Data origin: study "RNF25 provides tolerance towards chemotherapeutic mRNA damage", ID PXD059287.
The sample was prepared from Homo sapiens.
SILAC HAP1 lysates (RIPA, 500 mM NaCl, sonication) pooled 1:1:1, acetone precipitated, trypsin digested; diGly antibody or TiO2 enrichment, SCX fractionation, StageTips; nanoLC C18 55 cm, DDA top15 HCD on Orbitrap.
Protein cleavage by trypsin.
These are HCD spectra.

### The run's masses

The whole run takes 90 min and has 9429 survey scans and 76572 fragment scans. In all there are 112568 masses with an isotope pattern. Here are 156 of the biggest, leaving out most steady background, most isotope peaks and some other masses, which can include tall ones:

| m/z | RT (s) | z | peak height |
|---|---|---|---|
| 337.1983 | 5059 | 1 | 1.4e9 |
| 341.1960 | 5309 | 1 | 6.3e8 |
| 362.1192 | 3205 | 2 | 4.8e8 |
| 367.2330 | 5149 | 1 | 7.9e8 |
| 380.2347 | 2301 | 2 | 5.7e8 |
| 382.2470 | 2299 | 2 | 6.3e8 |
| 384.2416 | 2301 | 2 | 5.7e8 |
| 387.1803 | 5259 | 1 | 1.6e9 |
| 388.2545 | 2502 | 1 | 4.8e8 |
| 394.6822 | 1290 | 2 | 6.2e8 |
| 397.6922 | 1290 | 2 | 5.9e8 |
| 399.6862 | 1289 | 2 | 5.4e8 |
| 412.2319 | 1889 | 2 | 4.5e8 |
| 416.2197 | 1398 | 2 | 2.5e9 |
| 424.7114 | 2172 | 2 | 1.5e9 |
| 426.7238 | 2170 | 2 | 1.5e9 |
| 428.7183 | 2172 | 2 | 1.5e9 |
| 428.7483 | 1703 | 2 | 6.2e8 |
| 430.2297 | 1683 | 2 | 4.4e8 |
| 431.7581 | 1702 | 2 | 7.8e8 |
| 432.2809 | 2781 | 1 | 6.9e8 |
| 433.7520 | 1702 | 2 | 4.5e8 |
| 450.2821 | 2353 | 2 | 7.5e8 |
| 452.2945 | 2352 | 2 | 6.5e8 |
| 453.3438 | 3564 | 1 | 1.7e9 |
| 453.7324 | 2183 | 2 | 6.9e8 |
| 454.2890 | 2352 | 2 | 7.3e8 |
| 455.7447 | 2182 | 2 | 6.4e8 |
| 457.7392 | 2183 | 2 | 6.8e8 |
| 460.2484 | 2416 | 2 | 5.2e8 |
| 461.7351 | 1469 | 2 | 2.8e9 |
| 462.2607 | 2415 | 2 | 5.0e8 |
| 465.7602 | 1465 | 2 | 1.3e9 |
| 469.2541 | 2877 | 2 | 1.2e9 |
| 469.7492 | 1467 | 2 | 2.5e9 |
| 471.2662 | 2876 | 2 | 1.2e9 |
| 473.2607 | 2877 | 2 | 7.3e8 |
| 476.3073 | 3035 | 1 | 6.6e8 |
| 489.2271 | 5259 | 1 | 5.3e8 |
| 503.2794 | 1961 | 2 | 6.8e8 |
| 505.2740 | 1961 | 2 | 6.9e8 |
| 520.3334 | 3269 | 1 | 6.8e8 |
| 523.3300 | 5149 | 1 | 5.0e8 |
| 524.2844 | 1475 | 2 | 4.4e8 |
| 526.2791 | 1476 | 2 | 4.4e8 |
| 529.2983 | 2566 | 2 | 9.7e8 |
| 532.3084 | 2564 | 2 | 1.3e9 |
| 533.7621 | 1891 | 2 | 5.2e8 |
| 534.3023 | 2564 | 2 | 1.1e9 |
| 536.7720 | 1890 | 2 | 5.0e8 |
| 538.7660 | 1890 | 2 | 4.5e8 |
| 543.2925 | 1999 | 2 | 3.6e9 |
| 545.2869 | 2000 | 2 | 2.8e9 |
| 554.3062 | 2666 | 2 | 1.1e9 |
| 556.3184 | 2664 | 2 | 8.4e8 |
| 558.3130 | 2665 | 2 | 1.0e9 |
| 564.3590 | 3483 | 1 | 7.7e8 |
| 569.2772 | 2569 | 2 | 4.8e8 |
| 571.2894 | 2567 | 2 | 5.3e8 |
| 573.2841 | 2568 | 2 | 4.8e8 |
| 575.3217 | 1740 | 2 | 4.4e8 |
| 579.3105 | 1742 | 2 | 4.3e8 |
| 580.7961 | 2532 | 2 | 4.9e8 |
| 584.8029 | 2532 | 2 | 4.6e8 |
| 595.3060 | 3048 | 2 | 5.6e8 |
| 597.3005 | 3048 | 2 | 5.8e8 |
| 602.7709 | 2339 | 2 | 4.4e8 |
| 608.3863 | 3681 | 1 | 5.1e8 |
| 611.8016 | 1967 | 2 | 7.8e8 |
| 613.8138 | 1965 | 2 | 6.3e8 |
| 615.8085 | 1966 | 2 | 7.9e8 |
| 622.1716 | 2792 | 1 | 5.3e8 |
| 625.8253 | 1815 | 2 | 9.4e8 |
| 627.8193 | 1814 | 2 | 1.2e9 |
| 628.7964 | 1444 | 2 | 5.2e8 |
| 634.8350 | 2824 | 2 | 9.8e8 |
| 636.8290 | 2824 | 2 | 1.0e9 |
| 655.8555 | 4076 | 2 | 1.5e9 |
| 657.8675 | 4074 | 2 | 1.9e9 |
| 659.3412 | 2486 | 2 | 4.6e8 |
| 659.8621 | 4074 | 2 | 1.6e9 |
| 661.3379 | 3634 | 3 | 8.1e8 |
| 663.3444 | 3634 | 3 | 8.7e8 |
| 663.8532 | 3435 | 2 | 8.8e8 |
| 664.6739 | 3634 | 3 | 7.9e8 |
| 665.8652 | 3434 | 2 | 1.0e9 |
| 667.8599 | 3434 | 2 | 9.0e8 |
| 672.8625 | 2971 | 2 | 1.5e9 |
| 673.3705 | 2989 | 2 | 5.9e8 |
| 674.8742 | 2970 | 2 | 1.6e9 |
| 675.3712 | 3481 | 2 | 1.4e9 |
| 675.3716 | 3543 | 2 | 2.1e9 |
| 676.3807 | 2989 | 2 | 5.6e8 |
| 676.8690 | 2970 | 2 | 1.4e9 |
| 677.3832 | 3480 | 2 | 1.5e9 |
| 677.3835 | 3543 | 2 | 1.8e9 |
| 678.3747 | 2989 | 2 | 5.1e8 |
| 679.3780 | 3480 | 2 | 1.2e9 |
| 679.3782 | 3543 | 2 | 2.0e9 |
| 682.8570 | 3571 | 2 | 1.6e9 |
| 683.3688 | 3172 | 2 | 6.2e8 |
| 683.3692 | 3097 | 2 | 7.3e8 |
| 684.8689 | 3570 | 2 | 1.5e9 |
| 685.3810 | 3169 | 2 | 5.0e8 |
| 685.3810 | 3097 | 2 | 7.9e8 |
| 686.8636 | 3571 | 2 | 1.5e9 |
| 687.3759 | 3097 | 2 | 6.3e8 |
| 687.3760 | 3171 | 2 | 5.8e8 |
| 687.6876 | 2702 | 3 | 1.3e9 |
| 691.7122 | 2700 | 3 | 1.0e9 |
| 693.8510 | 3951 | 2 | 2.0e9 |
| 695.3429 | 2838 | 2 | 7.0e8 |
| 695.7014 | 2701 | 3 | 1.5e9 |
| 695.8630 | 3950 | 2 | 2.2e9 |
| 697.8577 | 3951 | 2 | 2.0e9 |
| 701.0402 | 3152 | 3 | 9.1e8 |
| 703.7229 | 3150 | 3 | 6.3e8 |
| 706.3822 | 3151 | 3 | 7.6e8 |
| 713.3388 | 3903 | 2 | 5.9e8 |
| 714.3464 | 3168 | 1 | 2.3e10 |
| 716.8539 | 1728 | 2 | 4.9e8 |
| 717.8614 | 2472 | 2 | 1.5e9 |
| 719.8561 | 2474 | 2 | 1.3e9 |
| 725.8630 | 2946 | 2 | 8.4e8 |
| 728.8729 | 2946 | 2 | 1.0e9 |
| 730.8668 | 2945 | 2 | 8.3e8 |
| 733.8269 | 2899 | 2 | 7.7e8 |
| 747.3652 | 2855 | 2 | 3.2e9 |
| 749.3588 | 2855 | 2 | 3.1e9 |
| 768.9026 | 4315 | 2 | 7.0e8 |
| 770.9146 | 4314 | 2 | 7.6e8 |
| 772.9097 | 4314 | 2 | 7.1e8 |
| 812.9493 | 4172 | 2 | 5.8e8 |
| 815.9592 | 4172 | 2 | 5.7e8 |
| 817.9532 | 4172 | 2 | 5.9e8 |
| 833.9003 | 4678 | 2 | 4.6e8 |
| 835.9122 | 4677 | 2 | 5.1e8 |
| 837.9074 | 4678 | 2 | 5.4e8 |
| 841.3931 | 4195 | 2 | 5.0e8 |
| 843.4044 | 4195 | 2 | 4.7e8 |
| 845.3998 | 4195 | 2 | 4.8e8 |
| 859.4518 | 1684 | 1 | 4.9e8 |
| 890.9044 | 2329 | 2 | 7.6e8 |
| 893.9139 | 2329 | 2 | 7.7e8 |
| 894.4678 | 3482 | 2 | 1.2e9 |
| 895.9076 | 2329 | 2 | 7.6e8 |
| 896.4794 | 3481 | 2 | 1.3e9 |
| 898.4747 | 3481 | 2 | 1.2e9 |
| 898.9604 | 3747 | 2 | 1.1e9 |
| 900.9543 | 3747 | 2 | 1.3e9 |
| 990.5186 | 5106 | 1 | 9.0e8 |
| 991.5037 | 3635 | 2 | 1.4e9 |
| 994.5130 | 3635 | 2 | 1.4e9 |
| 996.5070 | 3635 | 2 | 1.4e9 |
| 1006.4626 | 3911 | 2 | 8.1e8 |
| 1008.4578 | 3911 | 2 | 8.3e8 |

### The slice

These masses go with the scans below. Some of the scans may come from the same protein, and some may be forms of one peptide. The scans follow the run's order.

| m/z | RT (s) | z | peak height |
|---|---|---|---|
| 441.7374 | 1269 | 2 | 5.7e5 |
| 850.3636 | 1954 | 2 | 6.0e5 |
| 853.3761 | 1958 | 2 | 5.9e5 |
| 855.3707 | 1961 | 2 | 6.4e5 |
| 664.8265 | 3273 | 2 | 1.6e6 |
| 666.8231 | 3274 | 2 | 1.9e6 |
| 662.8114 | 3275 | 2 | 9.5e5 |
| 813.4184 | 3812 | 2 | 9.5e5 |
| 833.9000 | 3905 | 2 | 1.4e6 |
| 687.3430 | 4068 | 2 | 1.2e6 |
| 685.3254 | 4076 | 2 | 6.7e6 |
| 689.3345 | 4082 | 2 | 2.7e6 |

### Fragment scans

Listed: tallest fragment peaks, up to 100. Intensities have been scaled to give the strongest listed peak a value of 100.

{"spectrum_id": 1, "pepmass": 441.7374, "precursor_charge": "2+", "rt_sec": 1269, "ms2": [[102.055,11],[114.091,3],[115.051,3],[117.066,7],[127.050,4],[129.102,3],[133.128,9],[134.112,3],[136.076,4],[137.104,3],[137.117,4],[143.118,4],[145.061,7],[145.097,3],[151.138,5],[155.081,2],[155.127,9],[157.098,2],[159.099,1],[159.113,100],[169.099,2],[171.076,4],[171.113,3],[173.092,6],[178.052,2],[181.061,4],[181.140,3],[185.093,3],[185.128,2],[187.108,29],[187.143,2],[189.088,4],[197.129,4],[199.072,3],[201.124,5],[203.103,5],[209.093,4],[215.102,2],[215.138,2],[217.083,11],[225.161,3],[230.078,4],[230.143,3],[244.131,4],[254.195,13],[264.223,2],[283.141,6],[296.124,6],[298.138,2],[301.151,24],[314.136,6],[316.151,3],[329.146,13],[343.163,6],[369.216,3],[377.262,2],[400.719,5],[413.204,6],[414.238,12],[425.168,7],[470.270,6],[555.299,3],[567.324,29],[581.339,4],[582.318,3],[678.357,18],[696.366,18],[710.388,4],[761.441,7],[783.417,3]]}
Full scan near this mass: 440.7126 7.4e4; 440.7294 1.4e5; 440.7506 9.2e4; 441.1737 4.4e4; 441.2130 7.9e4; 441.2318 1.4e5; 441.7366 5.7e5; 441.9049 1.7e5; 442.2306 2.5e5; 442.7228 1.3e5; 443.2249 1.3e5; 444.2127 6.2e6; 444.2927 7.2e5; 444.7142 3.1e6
Possible peptides:
- SVEPSEVK[Label:13C(6)15N(2)] - very strong, 98%
Fragment ions: 155.127 -> y1, 254.195 -> y2, 470.270 -> y4, 567.324 -> y5, 696.366 -> y6, 187.108 -> b2, 316.151 -> b3, 413.204 -> b4, 137.117 -> y1-H2O, 678.357 -> y6-H2O, 169.099 -> b2-H2O, 298.138 -> b3-H2O, 159.113 -> a2, 157.098 -> int PS-CO, 185.093 -> int PS, 189.088 -> int SE-CO, 199.072 -> int SE-H2O, 217.083 -> int SE, 296.124 -> int EPS-H2O, 314.136 -> int EPS, 102.055 -> E immonium

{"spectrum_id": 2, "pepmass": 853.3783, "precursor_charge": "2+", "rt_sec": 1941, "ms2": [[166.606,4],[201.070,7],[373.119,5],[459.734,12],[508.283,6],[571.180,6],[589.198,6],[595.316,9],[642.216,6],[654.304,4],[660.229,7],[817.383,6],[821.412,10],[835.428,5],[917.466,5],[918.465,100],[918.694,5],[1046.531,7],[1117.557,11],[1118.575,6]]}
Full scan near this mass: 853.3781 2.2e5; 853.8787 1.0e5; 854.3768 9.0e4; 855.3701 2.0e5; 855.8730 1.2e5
Possible peptides:
- SGC[+125.0477]SEAQPPESPETR[+6.0201] - strong, 90%
Fragment ions: 508.283 -> y4, 595.316 -> y5, 821.412 -> y7, 918.465 -> y8, 459.734 -> y8²⁺, 1046.531 -> y9, 1117.557 -> y10, 373.119 -> b3, 589.198 -> b5, 660.229 -> b6, 571.180 -> b5-H2O, 642.216 -> b6-H2O

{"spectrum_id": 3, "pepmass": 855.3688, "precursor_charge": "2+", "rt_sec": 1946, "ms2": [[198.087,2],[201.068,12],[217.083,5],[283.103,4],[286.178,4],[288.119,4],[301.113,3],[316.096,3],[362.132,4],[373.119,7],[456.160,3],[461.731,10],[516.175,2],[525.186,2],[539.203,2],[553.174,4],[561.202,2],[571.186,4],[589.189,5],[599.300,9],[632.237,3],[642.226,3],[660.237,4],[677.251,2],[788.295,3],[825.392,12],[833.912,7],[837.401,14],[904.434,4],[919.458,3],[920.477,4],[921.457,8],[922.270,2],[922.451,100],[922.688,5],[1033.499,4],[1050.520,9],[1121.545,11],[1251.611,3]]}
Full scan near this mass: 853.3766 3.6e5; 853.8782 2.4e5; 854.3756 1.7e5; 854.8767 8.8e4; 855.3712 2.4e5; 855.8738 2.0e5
Relative to scan 2, this peptide measures about 3.98 Da heavier. Shared peaks include scan 2's b3, b5 and b6. Shifted by that mass, divided by the ion's charge: that scan's y5 to 599.300, y7 to 825.392, y8 to 922.451, y8²⁺ to 461.731, y9 to 1050.520.
Possible peptides:
- SGC[+125.0477]SEAQPPESPETR[+10.0083] - strong, 90%
Fragment ions: 286.178 -> y2, 599.300 -> y5, 825.392 -> y7, 922.451 -> y8, 461.731 -> y8²⁺, 1050.520 -> y9, 1121.545 -> y10, 373.119 -> b3, 589.189 -> b5, 660.237 -> b6, 788.295 -> b7, 904.434 -> y8-H2O, 1033.499 -> y9-NH3, 571.186 -> b5-H2O, 642.226 -> b6-H2O, 561.202 -> a5, 632.237 -> a6, 217.083 -> int SE, 288.119 -> int SEA, 316.096 -> int C[+125.0477]S, 516.175 -> int C[+125.0477]SEA

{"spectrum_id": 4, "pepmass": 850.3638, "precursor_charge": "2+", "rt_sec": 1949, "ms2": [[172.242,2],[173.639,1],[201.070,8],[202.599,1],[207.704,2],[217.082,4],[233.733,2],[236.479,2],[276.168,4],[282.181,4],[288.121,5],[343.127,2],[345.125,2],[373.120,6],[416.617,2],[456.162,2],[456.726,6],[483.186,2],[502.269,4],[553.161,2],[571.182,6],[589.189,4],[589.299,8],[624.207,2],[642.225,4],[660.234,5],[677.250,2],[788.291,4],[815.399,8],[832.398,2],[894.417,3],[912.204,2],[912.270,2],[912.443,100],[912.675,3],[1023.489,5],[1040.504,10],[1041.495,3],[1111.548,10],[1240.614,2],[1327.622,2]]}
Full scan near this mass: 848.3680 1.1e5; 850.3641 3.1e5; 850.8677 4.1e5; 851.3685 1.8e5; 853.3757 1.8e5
Compared with scan 2, this peptide measures about 6.03 Da lighter. Recurring here: scan 2's b3, b5 and b6. Shifted by that mass, divided by the ion's charge: scan 2's y5 to 589.299, y7 to 815.399, y8 to 912.443, y8²⁺ to 456.726, y9 to 1040.504.
Possible peptides:
- SGC[+125.0477]SEAQPPESPETR - strong, 90%
Fragment ions: 276.168 -> y2, 502.269 -> y4, 589.299 -> y5, 815.399 -> y7, 912.443 -> y8, 456.726 -> y8²⁺, 1040.504 -> y9, 1111.548 -> y10, 1327.622 -> y12, 373.120 -> b3, 589.189 -> b5, 660.234 -> b6, 788.291 -> b7, 1023.489 -> y9-NH3, 571.182 -> b5-H2O, 642.225 -> b6-H2O, 345.125 -> a3, 217.082 -> int SE, 288.121 -> int SEA

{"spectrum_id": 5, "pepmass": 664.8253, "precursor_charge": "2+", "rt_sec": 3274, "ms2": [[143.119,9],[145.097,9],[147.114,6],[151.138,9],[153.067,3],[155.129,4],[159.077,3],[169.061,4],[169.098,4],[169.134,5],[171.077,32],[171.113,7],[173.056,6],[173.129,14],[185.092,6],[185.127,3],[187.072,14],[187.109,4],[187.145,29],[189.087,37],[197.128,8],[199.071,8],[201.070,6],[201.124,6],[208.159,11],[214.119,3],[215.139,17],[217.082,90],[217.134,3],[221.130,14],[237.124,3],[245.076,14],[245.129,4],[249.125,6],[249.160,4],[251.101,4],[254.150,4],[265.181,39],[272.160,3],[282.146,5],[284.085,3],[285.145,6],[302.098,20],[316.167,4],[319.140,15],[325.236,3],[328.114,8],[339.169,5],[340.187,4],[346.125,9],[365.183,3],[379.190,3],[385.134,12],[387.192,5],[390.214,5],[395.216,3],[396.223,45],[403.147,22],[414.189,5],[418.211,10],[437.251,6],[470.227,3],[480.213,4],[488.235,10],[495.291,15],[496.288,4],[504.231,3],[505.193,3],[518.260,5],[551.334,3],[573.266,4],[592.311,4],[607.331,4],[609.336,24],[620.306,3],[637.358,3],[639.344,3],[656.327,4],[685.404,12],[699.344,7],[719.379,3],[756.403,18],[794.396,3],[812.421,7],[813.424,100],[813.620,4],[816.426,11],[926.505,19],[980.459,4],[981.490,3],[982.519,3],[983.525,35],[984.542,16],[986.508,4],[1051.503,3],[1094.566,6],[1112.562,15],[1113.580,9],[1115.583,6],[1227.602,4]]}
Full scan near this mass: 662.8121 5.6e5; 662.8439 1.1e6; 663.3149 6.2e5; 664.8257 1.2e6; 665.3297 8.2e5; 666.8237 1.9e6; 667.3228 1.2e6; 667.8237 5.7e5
Possible peptides:
- TDEGLGFNVMGGK[Label:2H(4)] - very strong, 99%
Fragment ions: 151.138 -> y1, 208.159 -> y2, 265.181 -> y3, 396.223 -> y4, 495.291 -> y5, 609.336 -> y6, 756.403 -> y7, 813.424 -> y8, 926.505 -> y9, 983.525 -> y10, 1227.602 -> y12, 217.082 -> b2, 346.125 -> b3, 403.147 -> b4, 592.311 -> y6-NH3, 1094.566 -> y11-H2O, 199.071 -> b2-H2O, 328.114 -> b3-H2O, 385.134 -> b4-H2O, 189.087 -> a2, 143.119 -> int GL-CO, 159.077 -> int EG-CO, 169.061 -> int EG-H2O, 171.113 -> int GL, 187.072 -> int EG, 214.119 -> int NV, 245.076 -> int DE, 302.098 -> int DEG, 319.140 -> int GFN, 418.211 -> int GFNV

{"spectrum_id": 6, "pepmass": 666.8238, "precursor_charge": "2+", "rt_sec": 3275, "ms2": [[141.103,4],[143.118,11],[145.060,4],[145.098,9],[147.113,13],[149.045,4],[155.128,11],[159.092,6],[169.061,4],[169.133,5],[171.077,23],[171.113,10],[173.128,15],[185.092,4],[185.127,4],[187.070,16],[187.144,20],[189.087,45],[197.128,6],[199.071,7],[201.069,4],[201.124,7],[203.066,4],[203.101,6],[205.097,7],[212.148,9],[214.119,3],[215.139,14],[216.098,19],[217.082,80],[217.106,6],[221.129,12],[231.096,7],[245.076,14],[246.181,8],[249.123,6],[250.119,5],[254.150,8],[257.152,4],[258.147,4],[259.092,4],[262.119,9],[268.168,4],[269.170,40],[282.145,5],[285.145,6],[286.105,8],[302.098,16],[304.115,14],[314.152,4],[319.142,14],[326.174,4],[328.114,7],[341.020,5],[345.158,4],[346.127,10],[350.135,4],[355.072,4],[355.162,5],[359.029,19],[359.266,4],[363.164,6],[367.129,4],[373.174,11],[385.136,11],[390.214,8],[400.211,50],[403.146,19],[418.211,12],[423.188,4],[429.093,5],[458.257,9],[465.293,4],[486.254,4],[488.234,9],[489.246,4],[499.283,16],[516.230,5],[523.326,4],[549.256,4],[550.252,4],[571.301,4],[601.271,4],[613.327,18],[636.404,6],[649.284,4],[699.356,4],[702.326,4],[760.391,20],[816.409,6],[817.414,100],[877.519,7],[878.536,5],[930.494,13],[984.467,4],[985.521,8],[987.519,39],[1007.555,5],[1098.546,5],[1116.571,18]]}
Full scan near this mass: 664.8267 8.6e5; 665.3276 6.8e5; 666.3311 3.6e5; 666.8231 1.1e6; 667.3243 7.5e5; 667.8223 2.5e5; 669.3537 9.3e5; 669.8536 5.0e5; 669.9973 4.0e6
Relative to scan 5, this peptide measures about 4.00 Da heavier. The peaks in common include that scan's b2, b3 and b4. Moved by the same mass: scan 5's y3 to 269.170, y4 to 400.211, y5 to 499.283, y6 to 613.327, y7 to 760.391.
Possible peptides:
- TDEGLGFNVMGGK[Label:13C(6)15N(2)] - very strong, 99%
Fragment ions: 155.128 -> y1, 212.148 -> y2, 269.170 -> y3, 400.211 -> y4, 499.283 -> y5, 613.327 -> y6, 760.391 -> y7, 817.414 -> y8, 930.494 -> y9, 987.519 -> y10, 1116.571 -> y11, 217.082 -> b2, 346.127 -> b3, 403.146 -> b4, 516.230 -> b5, 1098.546 -> y11-H2O, 199.071 -> b2-H2O, 328.114 -> b3-H2O, 385.136 -> b4-H2O, 189.087 -> a2, 488.234 -> a5, 143.118 -> int GL-CO, 169.061 -> int EG-H2O, 171.113 -> int GL, 187.070 -> int EG, 205.097 -> int GF, 214.119 -> int NV, 245.076 -> int DE, 262.119 -> int FN, 302.098 -> int DEG, 319.142 -> int GFN, 345.158 -> int NVM, 418.211 -> int GFNV

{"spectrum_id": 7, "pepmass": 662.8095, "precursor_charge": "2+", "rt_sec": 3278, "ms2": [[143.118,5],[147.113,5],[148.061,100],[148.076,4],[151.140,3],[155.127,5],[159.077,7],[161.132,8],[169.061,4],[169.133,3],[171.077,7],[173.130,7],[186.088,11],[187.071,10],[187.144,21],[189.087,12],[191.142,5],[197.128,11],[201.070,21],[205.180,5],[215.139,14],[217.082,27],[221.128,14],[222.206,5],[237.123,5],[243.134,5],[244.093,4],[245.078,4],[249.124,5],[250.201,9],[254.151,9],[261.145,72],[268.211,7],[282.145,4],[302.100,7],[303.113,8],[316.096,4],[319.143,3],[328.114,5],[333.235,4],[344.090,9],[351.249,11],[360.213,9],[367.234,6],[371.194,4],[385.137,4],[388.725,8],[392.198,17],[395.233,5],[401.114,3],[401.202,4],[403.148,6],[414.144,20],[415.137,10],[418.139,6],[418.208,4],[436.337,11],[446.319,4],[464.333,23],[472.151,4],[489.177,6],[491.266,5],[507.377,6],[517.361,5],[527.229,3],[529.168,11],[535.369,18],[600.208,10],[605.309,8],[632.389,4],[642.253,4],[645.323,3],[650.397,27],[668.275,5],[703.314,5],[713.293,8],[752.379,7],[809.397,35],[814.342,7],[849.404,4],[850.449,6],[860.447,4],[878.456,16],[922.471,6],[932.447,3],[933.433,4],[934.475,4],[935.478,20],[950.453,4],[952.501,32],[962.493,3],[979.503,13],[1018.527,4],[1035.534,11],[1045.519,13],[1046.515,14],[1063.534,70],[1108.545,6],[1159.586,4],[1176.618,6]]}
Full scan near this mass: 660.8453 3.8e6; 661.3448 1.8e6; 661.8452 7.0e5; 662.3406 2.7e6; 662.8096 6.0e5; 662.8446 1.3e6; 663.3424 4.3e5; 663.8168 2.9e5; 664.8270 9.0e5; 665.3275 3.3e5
Compared with scan 5, the neutral mass is about 4.03 Da lighter. The peaks in common include that scan's b2 and b4. Shifted by that mass: that scan's y4 to 392.198, y5 to 491.266, y6 to 605.309, y7 to 752.379, y8 to 809.397.
Possible peptides:
- TDEGLGFNVMGGK - strong, 90%
Fragment ions: 147.113 -> y1, 392.198 -> y4, 491.266 -> y5, 605.309 -> y6, 752.379 -> y7, 809.397 -> y8, 979.503 -> y10, 1108.545 -> y11, 217.082 -> b2, 403.148 -> b4, 933.433 -> b9, 328.114 -> b3-H2O, 385.137 -> b4-H2O, 189.087 -> a2

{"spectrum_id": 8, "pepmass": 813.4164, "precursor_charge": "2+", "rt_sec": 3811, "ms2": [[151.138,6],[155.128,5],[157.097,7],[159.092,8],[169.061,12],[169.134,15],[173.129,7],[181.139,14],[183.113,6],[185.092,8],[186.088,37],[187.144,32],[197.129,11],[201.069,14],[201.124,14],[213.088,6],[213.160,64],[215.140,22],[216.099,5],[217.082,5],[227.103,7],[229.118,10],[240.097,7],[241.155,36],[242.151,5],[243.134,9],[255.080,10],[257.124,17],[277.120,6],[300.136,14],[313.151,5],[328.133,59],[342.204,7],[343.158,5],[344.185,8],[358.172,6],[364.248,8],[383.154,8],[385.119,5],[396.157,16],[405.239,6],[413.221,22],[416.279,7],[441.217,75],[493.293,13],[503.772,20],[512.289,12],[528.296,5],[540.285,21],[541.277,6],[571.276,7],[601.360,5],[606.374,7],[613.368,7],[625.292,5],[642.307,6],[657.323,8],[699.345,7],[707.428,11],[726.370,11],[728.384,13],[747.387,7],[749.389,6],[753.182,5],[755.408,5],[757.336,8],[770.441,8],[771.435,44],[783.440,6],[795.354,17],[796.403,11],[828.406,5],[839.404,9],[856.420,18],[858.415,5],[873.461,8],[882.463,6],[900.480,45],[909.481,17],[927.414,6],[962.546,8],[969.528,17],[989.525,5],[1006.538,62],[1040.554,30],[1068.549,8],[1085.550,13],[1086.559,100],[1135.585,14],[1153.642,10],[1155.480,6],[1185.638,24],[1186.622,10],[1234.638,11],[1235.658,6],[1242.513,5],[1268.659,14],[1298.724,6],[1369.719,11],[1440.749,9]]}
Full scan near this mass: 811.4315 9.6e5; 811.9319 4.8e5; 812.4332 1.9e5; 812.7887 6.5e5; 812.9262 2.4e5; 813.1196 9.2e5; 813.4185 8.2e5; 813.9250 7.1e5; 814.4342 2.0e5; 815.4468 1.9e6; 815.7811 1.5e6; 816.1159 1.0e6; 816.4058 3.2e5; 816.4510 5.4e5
Possible peptides:
- GQATDIAIQAEEIMK[Label:13C(6)15N(2)] - very strong, 99%
Fragment ions: 155.128 -> y1, 528.296 -> y4, 728.384 -> y6, 856.420 -> y7, 969.528 -> y8, 1040.554 -> y9, 1153.642 -> y10, 1268.659 -> y11, 1369.719 -> y12, 1440.749 -> y13, 186.088 -> b2, 257.124 -> b3, 358.172 -> b4, 657.323 -> b7, 839.404 -> y7-NH3, 169.061 -> b2-NH3, 240.097 -> b3-NH3

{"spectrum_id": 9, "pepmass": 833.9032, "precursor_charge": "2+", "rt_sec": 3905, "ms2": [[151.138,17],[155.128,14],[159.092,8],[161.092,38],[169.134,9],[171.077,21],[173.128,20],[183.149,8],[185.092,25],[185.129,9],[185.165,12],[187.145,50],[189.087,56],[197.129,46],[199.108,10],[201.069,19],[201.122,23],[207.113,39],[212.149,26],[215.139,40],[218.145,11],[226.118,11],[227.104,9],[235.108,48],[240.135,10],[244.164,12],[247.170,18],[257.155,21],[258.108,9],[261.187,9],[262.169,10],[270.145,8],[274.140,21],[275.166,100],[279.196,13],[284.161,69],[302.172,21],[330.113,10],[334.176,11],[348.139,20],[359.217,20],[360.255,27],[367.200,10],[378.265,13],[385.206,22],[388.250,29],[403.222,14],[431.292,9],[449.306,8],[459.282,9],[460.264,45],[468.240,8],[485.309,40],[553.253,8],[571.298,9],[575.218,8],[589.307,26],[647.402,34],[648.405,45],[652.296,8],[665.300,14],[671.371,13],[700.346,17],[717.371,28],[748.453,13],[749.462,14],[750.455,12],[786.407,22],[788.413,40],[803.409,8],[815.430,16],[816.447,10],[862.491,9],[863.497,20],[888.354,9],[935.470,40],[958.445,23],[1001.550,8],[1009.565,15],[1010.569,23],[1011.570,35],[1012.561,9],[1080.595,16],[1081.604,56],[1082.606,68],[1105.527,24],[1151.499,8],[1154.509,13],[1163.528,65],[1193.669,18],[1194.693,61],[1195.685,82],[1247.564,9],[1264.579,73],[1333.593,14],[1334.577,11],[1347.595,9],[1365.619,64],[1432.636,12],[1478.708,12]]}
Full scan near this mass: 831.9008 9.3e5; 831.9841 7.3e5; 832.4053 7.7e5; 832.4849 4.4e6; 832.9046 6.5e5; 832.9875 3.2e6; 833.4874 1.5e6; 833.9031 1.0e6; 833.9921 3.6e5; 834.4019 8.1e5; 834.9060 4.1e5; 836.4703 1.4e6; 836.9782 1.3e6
Possible peptides:
- TSLTTC[+125.0477]FAQETFGK[+8.0142] - strong, 90%
Fragment ions: 155.128 -> y1, 212.149 -> y2, 359.217 -> y3, 460.264 -> y4, 589.307 -> y5, 717.371 -> y6, 935.470 -> y8, 468.240 -> y8²⁺, 1163.528 -> y9, 1264.579 -> y10, 1365.619 -> y11, 1478.708 -> y12, 189.087 -> b2, 302.172 -> b3, 403.222 -> b4, 571.298 -> y5-H2O, 700.346 -> y6-NH3, 171.077 -> b2-H2O, 284.161 -> b3-H2O, 385.206 -> b4-H2O, 161.092 -> a2

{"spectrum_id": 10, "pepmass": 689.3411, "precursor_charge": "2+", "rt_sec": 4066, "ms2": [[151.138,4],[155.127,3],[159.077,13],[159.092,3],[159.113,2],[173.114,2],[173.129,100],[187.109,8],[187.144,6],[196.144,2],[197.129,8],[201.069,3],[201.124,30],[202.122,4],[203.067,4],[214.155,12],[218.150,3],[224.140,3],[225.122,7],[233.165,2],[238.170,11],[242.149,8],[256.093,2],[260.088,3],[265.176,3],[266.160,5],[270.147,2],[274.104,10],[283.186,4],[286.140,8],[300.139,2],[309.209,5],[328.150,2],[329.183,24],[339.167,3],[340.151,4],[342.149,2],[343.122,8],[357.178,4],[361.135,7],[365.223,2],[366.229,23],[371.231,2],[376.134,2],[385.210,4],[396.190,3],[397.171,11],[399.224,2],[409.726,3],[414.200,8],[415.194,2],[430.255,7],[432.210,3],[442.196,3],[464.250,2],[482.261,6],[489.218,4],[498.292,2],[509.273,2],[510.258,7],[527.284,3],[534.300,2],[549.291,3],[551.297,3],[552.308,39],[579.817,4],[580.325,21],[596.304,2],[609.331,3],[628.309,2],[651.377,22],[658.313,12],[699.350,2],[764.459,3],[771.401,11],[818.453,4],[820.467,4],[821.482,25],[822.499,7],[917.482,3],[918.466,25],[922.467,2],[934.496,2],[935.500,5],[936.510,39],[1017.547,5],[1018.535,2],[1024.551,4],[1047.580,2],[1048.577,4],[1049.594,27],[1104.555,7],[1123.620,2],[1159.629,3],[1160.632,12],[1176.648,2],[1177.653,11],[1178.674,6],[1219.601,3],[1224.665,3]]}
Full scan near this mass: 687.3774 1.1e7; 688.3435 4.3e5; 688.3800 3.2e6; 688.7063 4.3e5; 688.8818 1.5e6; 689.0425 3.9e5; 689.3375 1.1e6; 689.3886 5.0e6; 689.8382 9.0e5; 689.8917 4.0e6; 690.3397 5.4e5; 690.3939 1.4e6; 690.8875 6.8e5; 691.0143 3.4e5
Possible peptides:
- TGDSVFLC[+125.0477]FQK[+8.0142] - strong, 90%
Fragment ions: 155.127 -> y1, 283.186 -> y2, 430.255 -> y3, 658.313 -> y4, 771.401 -> y5, 918.466 -> y6, 1017.547 -> y7, 509.273 -> y7²⁺, 1104.555 -> y8, 1219.601 -> y9, 159.077 -> b2, 274.104 -> b3, 361.135 -> b4, 265.176 -> y2-H2O, 266.160 -> y2-NH3, 256.093 -> b3-H2O, 343.122 -> b4-H2O, 442.196 -> b5-H2O

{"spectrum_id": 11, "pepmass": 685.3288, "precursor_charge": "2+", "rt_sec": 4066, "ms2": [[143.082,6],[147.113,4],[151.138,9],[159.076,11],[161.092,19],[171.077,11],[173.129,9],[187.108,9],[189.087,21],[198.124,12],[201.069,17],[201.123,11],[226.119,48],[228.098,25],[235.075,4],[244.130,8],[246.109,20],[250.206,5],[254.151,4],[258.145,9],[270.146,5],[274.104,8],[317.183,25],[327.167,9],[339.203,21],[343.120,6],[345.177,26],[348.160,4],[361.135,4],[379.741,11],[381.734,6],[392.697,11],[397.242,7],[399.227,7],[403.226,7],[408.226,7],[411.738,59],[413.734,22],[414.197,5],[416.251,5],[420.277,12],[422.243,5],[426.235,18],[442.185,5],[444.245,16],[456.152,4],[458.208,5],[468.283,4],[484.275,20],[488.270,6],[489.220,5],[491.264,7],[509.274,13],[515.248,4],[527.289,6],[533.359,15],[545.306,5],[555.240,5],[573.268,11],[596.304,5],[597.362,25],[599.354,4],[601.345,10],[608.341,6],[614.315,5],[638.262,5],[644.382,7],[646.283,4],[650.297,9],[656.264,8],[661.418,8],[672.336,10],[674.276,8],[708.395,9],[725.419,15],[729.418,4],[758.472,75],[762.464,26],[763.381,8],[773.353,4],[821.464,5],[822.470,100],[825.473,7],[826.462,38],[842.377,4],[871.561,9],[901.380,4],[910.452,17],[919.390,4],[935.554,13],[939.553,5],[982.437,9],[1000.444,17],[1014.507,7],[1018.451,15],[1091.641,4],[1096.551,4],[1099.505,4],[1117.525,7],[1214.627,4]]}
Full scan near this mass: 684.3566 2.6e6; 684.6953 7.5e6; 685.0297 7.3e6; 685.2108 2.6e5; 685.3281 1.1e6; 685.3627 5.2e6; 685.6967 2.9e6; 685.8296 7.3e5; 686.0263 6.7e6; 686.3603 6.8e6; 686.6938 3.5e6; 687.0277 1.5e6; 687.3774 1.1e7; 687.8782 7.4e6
Against scan 10, the neutral mass is about 8.02 Da lighter. Recurring here: that scan's b2, b3 and b4. Moved by the same mass: that scan's y4 to 650.297, y5 to 763.381, y6 to 910.452, y8 to 1096.551.
Possible peptides:
- TGDSVFLC[+125.0477]FQK - strong, 90%
Fragment ions: 147.113 -> y1, 422.243 -> y3, 650.297 -> y4, 763.381 -> y5, 910.452 -> y6, 1096.551 -> y8, 159.076 -> b2, 274.104 -> b3, 361.135 -> b4, 258.145 -> y2-NH3, 246.109 -> a3

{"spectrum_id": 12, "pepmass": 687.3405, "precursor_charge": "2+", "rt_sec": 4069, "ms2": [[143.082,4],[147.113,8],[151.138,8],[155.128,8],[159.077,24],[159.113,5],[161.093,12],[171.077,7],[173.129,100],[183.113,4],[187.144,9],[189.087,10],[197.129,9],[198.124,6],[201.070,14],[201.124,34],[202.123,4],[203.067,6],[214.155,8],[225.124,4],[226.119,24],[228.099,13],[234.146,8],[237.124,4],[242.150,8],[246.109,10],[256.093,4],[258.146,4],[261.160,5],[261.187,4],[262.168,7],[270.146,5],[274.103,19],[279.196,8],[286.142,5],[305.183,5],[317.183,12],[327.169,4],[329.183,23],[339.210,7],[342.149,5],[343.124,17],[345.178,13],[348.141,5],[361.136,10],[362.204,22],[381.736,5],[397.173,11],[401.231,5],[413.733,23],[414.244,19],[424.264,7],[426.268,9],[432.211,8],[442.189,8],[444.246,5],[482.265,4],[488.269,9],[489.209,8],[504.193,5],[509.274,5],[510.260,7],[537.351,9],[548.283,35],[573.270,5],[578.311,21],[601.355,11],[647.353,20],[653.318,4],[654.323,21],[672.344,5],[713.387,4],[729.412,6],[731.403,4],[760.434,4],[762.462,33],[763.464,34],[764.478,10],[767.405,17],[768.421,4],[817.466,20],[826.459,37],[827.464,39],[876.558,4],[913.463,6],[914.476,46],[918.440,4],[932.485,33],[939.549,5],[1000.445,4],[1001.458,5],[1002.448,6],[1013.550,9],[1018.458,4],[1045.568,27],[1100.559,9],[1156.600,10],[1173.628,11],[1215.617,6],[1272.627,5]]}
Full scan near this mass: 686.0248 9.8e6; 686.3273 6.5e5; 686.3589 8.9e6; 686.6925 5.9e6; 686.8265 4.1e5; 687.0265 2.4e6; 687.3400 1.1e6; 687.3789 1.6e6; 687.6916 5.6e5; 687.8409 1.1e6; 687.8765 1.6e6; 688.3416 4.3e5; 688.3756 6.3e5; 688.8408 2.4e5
Compared with scan 11, this peptide measures about 4.02 Da heavier. Shared peaks include that scan's b2, b3 and b4. Moved by the same mass: that scan's y1 to 151.138, y3 to 426.268, y4 to 654.323, y5 to 767.405, y6 to 914.476.
Possible peptides:
- TGDSVFLC[+125.0477]FQK[+4.0251] - strong, 90%
Fragment ions: 151.138 -> y1, 279.196 -> y2, 426.268 -> y3, 654.323 -> y4, 767.405 -> y5, 914.476 -> y6, 1013.550 -> y7, 1215.617 -> y9, 1272.627 -> y10, 159.077 -> b2, 274.103 -> b3, 361.136 -> b4, 261.187 -> y2-H2O, 262.168 -> y2-NH3, 256.093 -> b3-H2O, 343.124 -> b4-H2O, 442.189 -> b5-H2O, 246.109 -> a3

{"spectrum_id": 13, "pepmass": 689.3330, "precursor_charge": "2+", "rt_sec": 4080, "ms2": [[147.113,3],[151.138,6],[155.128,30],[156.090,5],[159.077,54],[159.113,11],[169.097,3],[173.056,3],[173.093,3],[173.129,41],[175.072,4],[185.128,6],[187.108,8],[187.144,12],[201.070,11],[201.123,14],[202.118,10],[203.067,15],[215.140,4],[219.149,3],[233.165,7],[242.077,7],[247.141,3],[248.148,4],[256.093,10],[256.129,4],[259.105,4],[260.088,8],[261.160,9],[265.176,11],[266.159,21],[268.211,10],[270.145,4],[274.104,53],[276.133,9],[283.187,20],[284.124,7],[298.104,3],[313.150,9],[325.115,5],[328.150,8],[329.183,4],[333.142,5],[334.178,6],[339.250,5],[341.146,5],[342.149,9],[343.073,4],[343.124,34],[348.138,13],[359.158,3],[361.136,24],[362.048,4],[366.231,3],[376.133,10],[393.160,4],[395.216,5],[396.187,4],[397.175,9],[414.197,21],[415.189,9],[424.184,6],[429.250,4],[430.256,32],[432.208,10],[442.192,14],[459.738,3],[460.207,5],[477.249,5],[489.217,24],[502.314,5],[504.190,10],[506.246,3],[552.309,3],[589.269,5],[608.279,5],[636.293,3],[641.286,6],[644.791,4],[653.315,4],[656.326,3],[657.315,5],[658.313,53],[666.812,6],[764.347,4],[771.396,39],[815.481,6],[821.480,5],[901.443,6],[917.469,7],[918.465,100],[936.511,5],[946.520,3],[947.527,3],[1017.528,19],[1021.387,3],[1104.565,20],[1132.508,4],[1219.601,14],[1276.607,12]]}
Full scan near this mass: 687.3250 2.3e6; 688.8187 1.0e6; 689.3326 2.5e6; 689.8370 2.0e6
Same precursor as scan 10 and at about the same time. Shared peaks include scan 10's y2, y3, y4, y5, y6, y7, y8 and y9.
Possible peptides:
- TGDSVFLC[+125.0477]FQK[+8.0142] - strong, 90%
Fragment ions: 155.128 -> y1, 283.187 -> y2, 430.256 -> y3, 658.313 -> y4, 771.396 -> y5, 918.465 -> y6, 459.738 -> y6²⁺, 1017.528 -> y7, 1104.565 -> y8, 1219.601 -> y9, 1276.607 -> y10, 159.077 -> b2, 274.104 -> b3, 361.136 -> b4, 460.207 -> b5, 265.176 -> y2-H2O, 266.159 -> y2-NH3, 641.286 -> y4-NH3, 901.443 -> y6-NH3, 256.093 -> b3-H2O, 343.124 -> b4-H2O, 442.192 -> b5-H2O, 589.269 -> b6-H2O, 333.142 -> a4, 432.208 -> a5, 159.113 -> int SV-CO, 169.097 -> int SV-H2O, 173.056 -> int GD, 175.072 -> int DS-CO, 187.108 -> int SV, 203.067 -> int DS, 233.165 -> int FL-CO, 242.077 -> int GDS-H2O, 260.088 -> int GDS, 261.160 -> int FL, 276.133 -> int FQ, 334.178 -> int SVF, 342.149 -> int LC[+125.0477], 348.138 -> int C[+125.0477]F-CO, 359.158 -> int GDSV, 376.133 -> int C[+125.0477]F, 489.217 -> int FLC[+125.0477], 504.190 -> int C[+125.0477]FQ

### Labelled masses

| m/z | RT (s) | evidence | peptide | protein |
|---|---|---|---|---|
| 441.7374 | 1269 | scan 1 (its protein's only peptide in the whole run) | SVEPSEVK[Label:13C(6)15N(2)] | RSRC1 (rests on one peptide) |
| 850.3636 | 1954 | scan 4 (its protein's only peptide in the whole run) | SGC[+125.0477]SEAQPPESPETR | TACC3 (rests on one peptide) |
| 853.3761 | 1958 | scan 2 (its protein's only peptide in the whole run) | SGC[+125.0477]SEAQPPESPETR[+6.0201] | TACC3 (rests on one peptide) |
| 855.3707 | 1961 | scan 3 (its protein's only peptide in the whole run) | SGC[+125.0477]SEAQPPESPETR[+10.0083] | TACC3 (rests on one peptide) |
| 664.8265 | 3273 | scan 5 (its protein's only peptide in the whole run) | TDEGLGFNVMGGK[Label:2H(4)] | LIN7A (rests on one peptide) |
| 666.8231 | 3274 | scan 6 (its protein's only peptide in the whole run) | TDEGLGFNVMGGK[Label:13C(6)15N(2)] | LIN7A (rests on one peptide) |
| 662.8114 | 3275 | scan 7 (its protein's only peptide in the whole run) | TDEGLGFNVMGGK | LIN7A (rests on one peptide) |
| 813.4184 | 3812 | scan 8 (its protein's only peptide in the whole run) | GQATDIAIQAEEIMK[Label:13C(6)15N(2)] | CLPP (rests on one peptide) |
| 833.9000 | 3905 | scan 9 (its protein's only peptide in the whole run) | TSLTTC[+125.0477]FAQETFGK[+8.0142] | RAB28 (rests on one peptide) |
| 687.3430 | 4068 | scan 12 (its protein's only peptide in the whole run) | TGDSVFLC[+125.0477]FQK[+4.0251] | RAB28 (rests on one peptide) |
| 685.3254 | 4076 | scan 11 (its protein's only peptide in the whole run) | TGDSVFLC[+125.0477]FQK | RAB28 (rests on one peptide) |
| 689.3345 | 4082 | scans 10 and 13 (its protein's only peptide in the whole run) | TGDSVFLC[+125.0477]FQK[+8.0142] | RAB28 (rests on one peptide) |

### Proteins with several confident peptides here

- Scans 9, 10, 11, 12 and 13: 2 peptides of Ras-related protein Rab-28 (RAB28, P51157). These scans cover residues 26-39 and 162-172 of its 221 residues.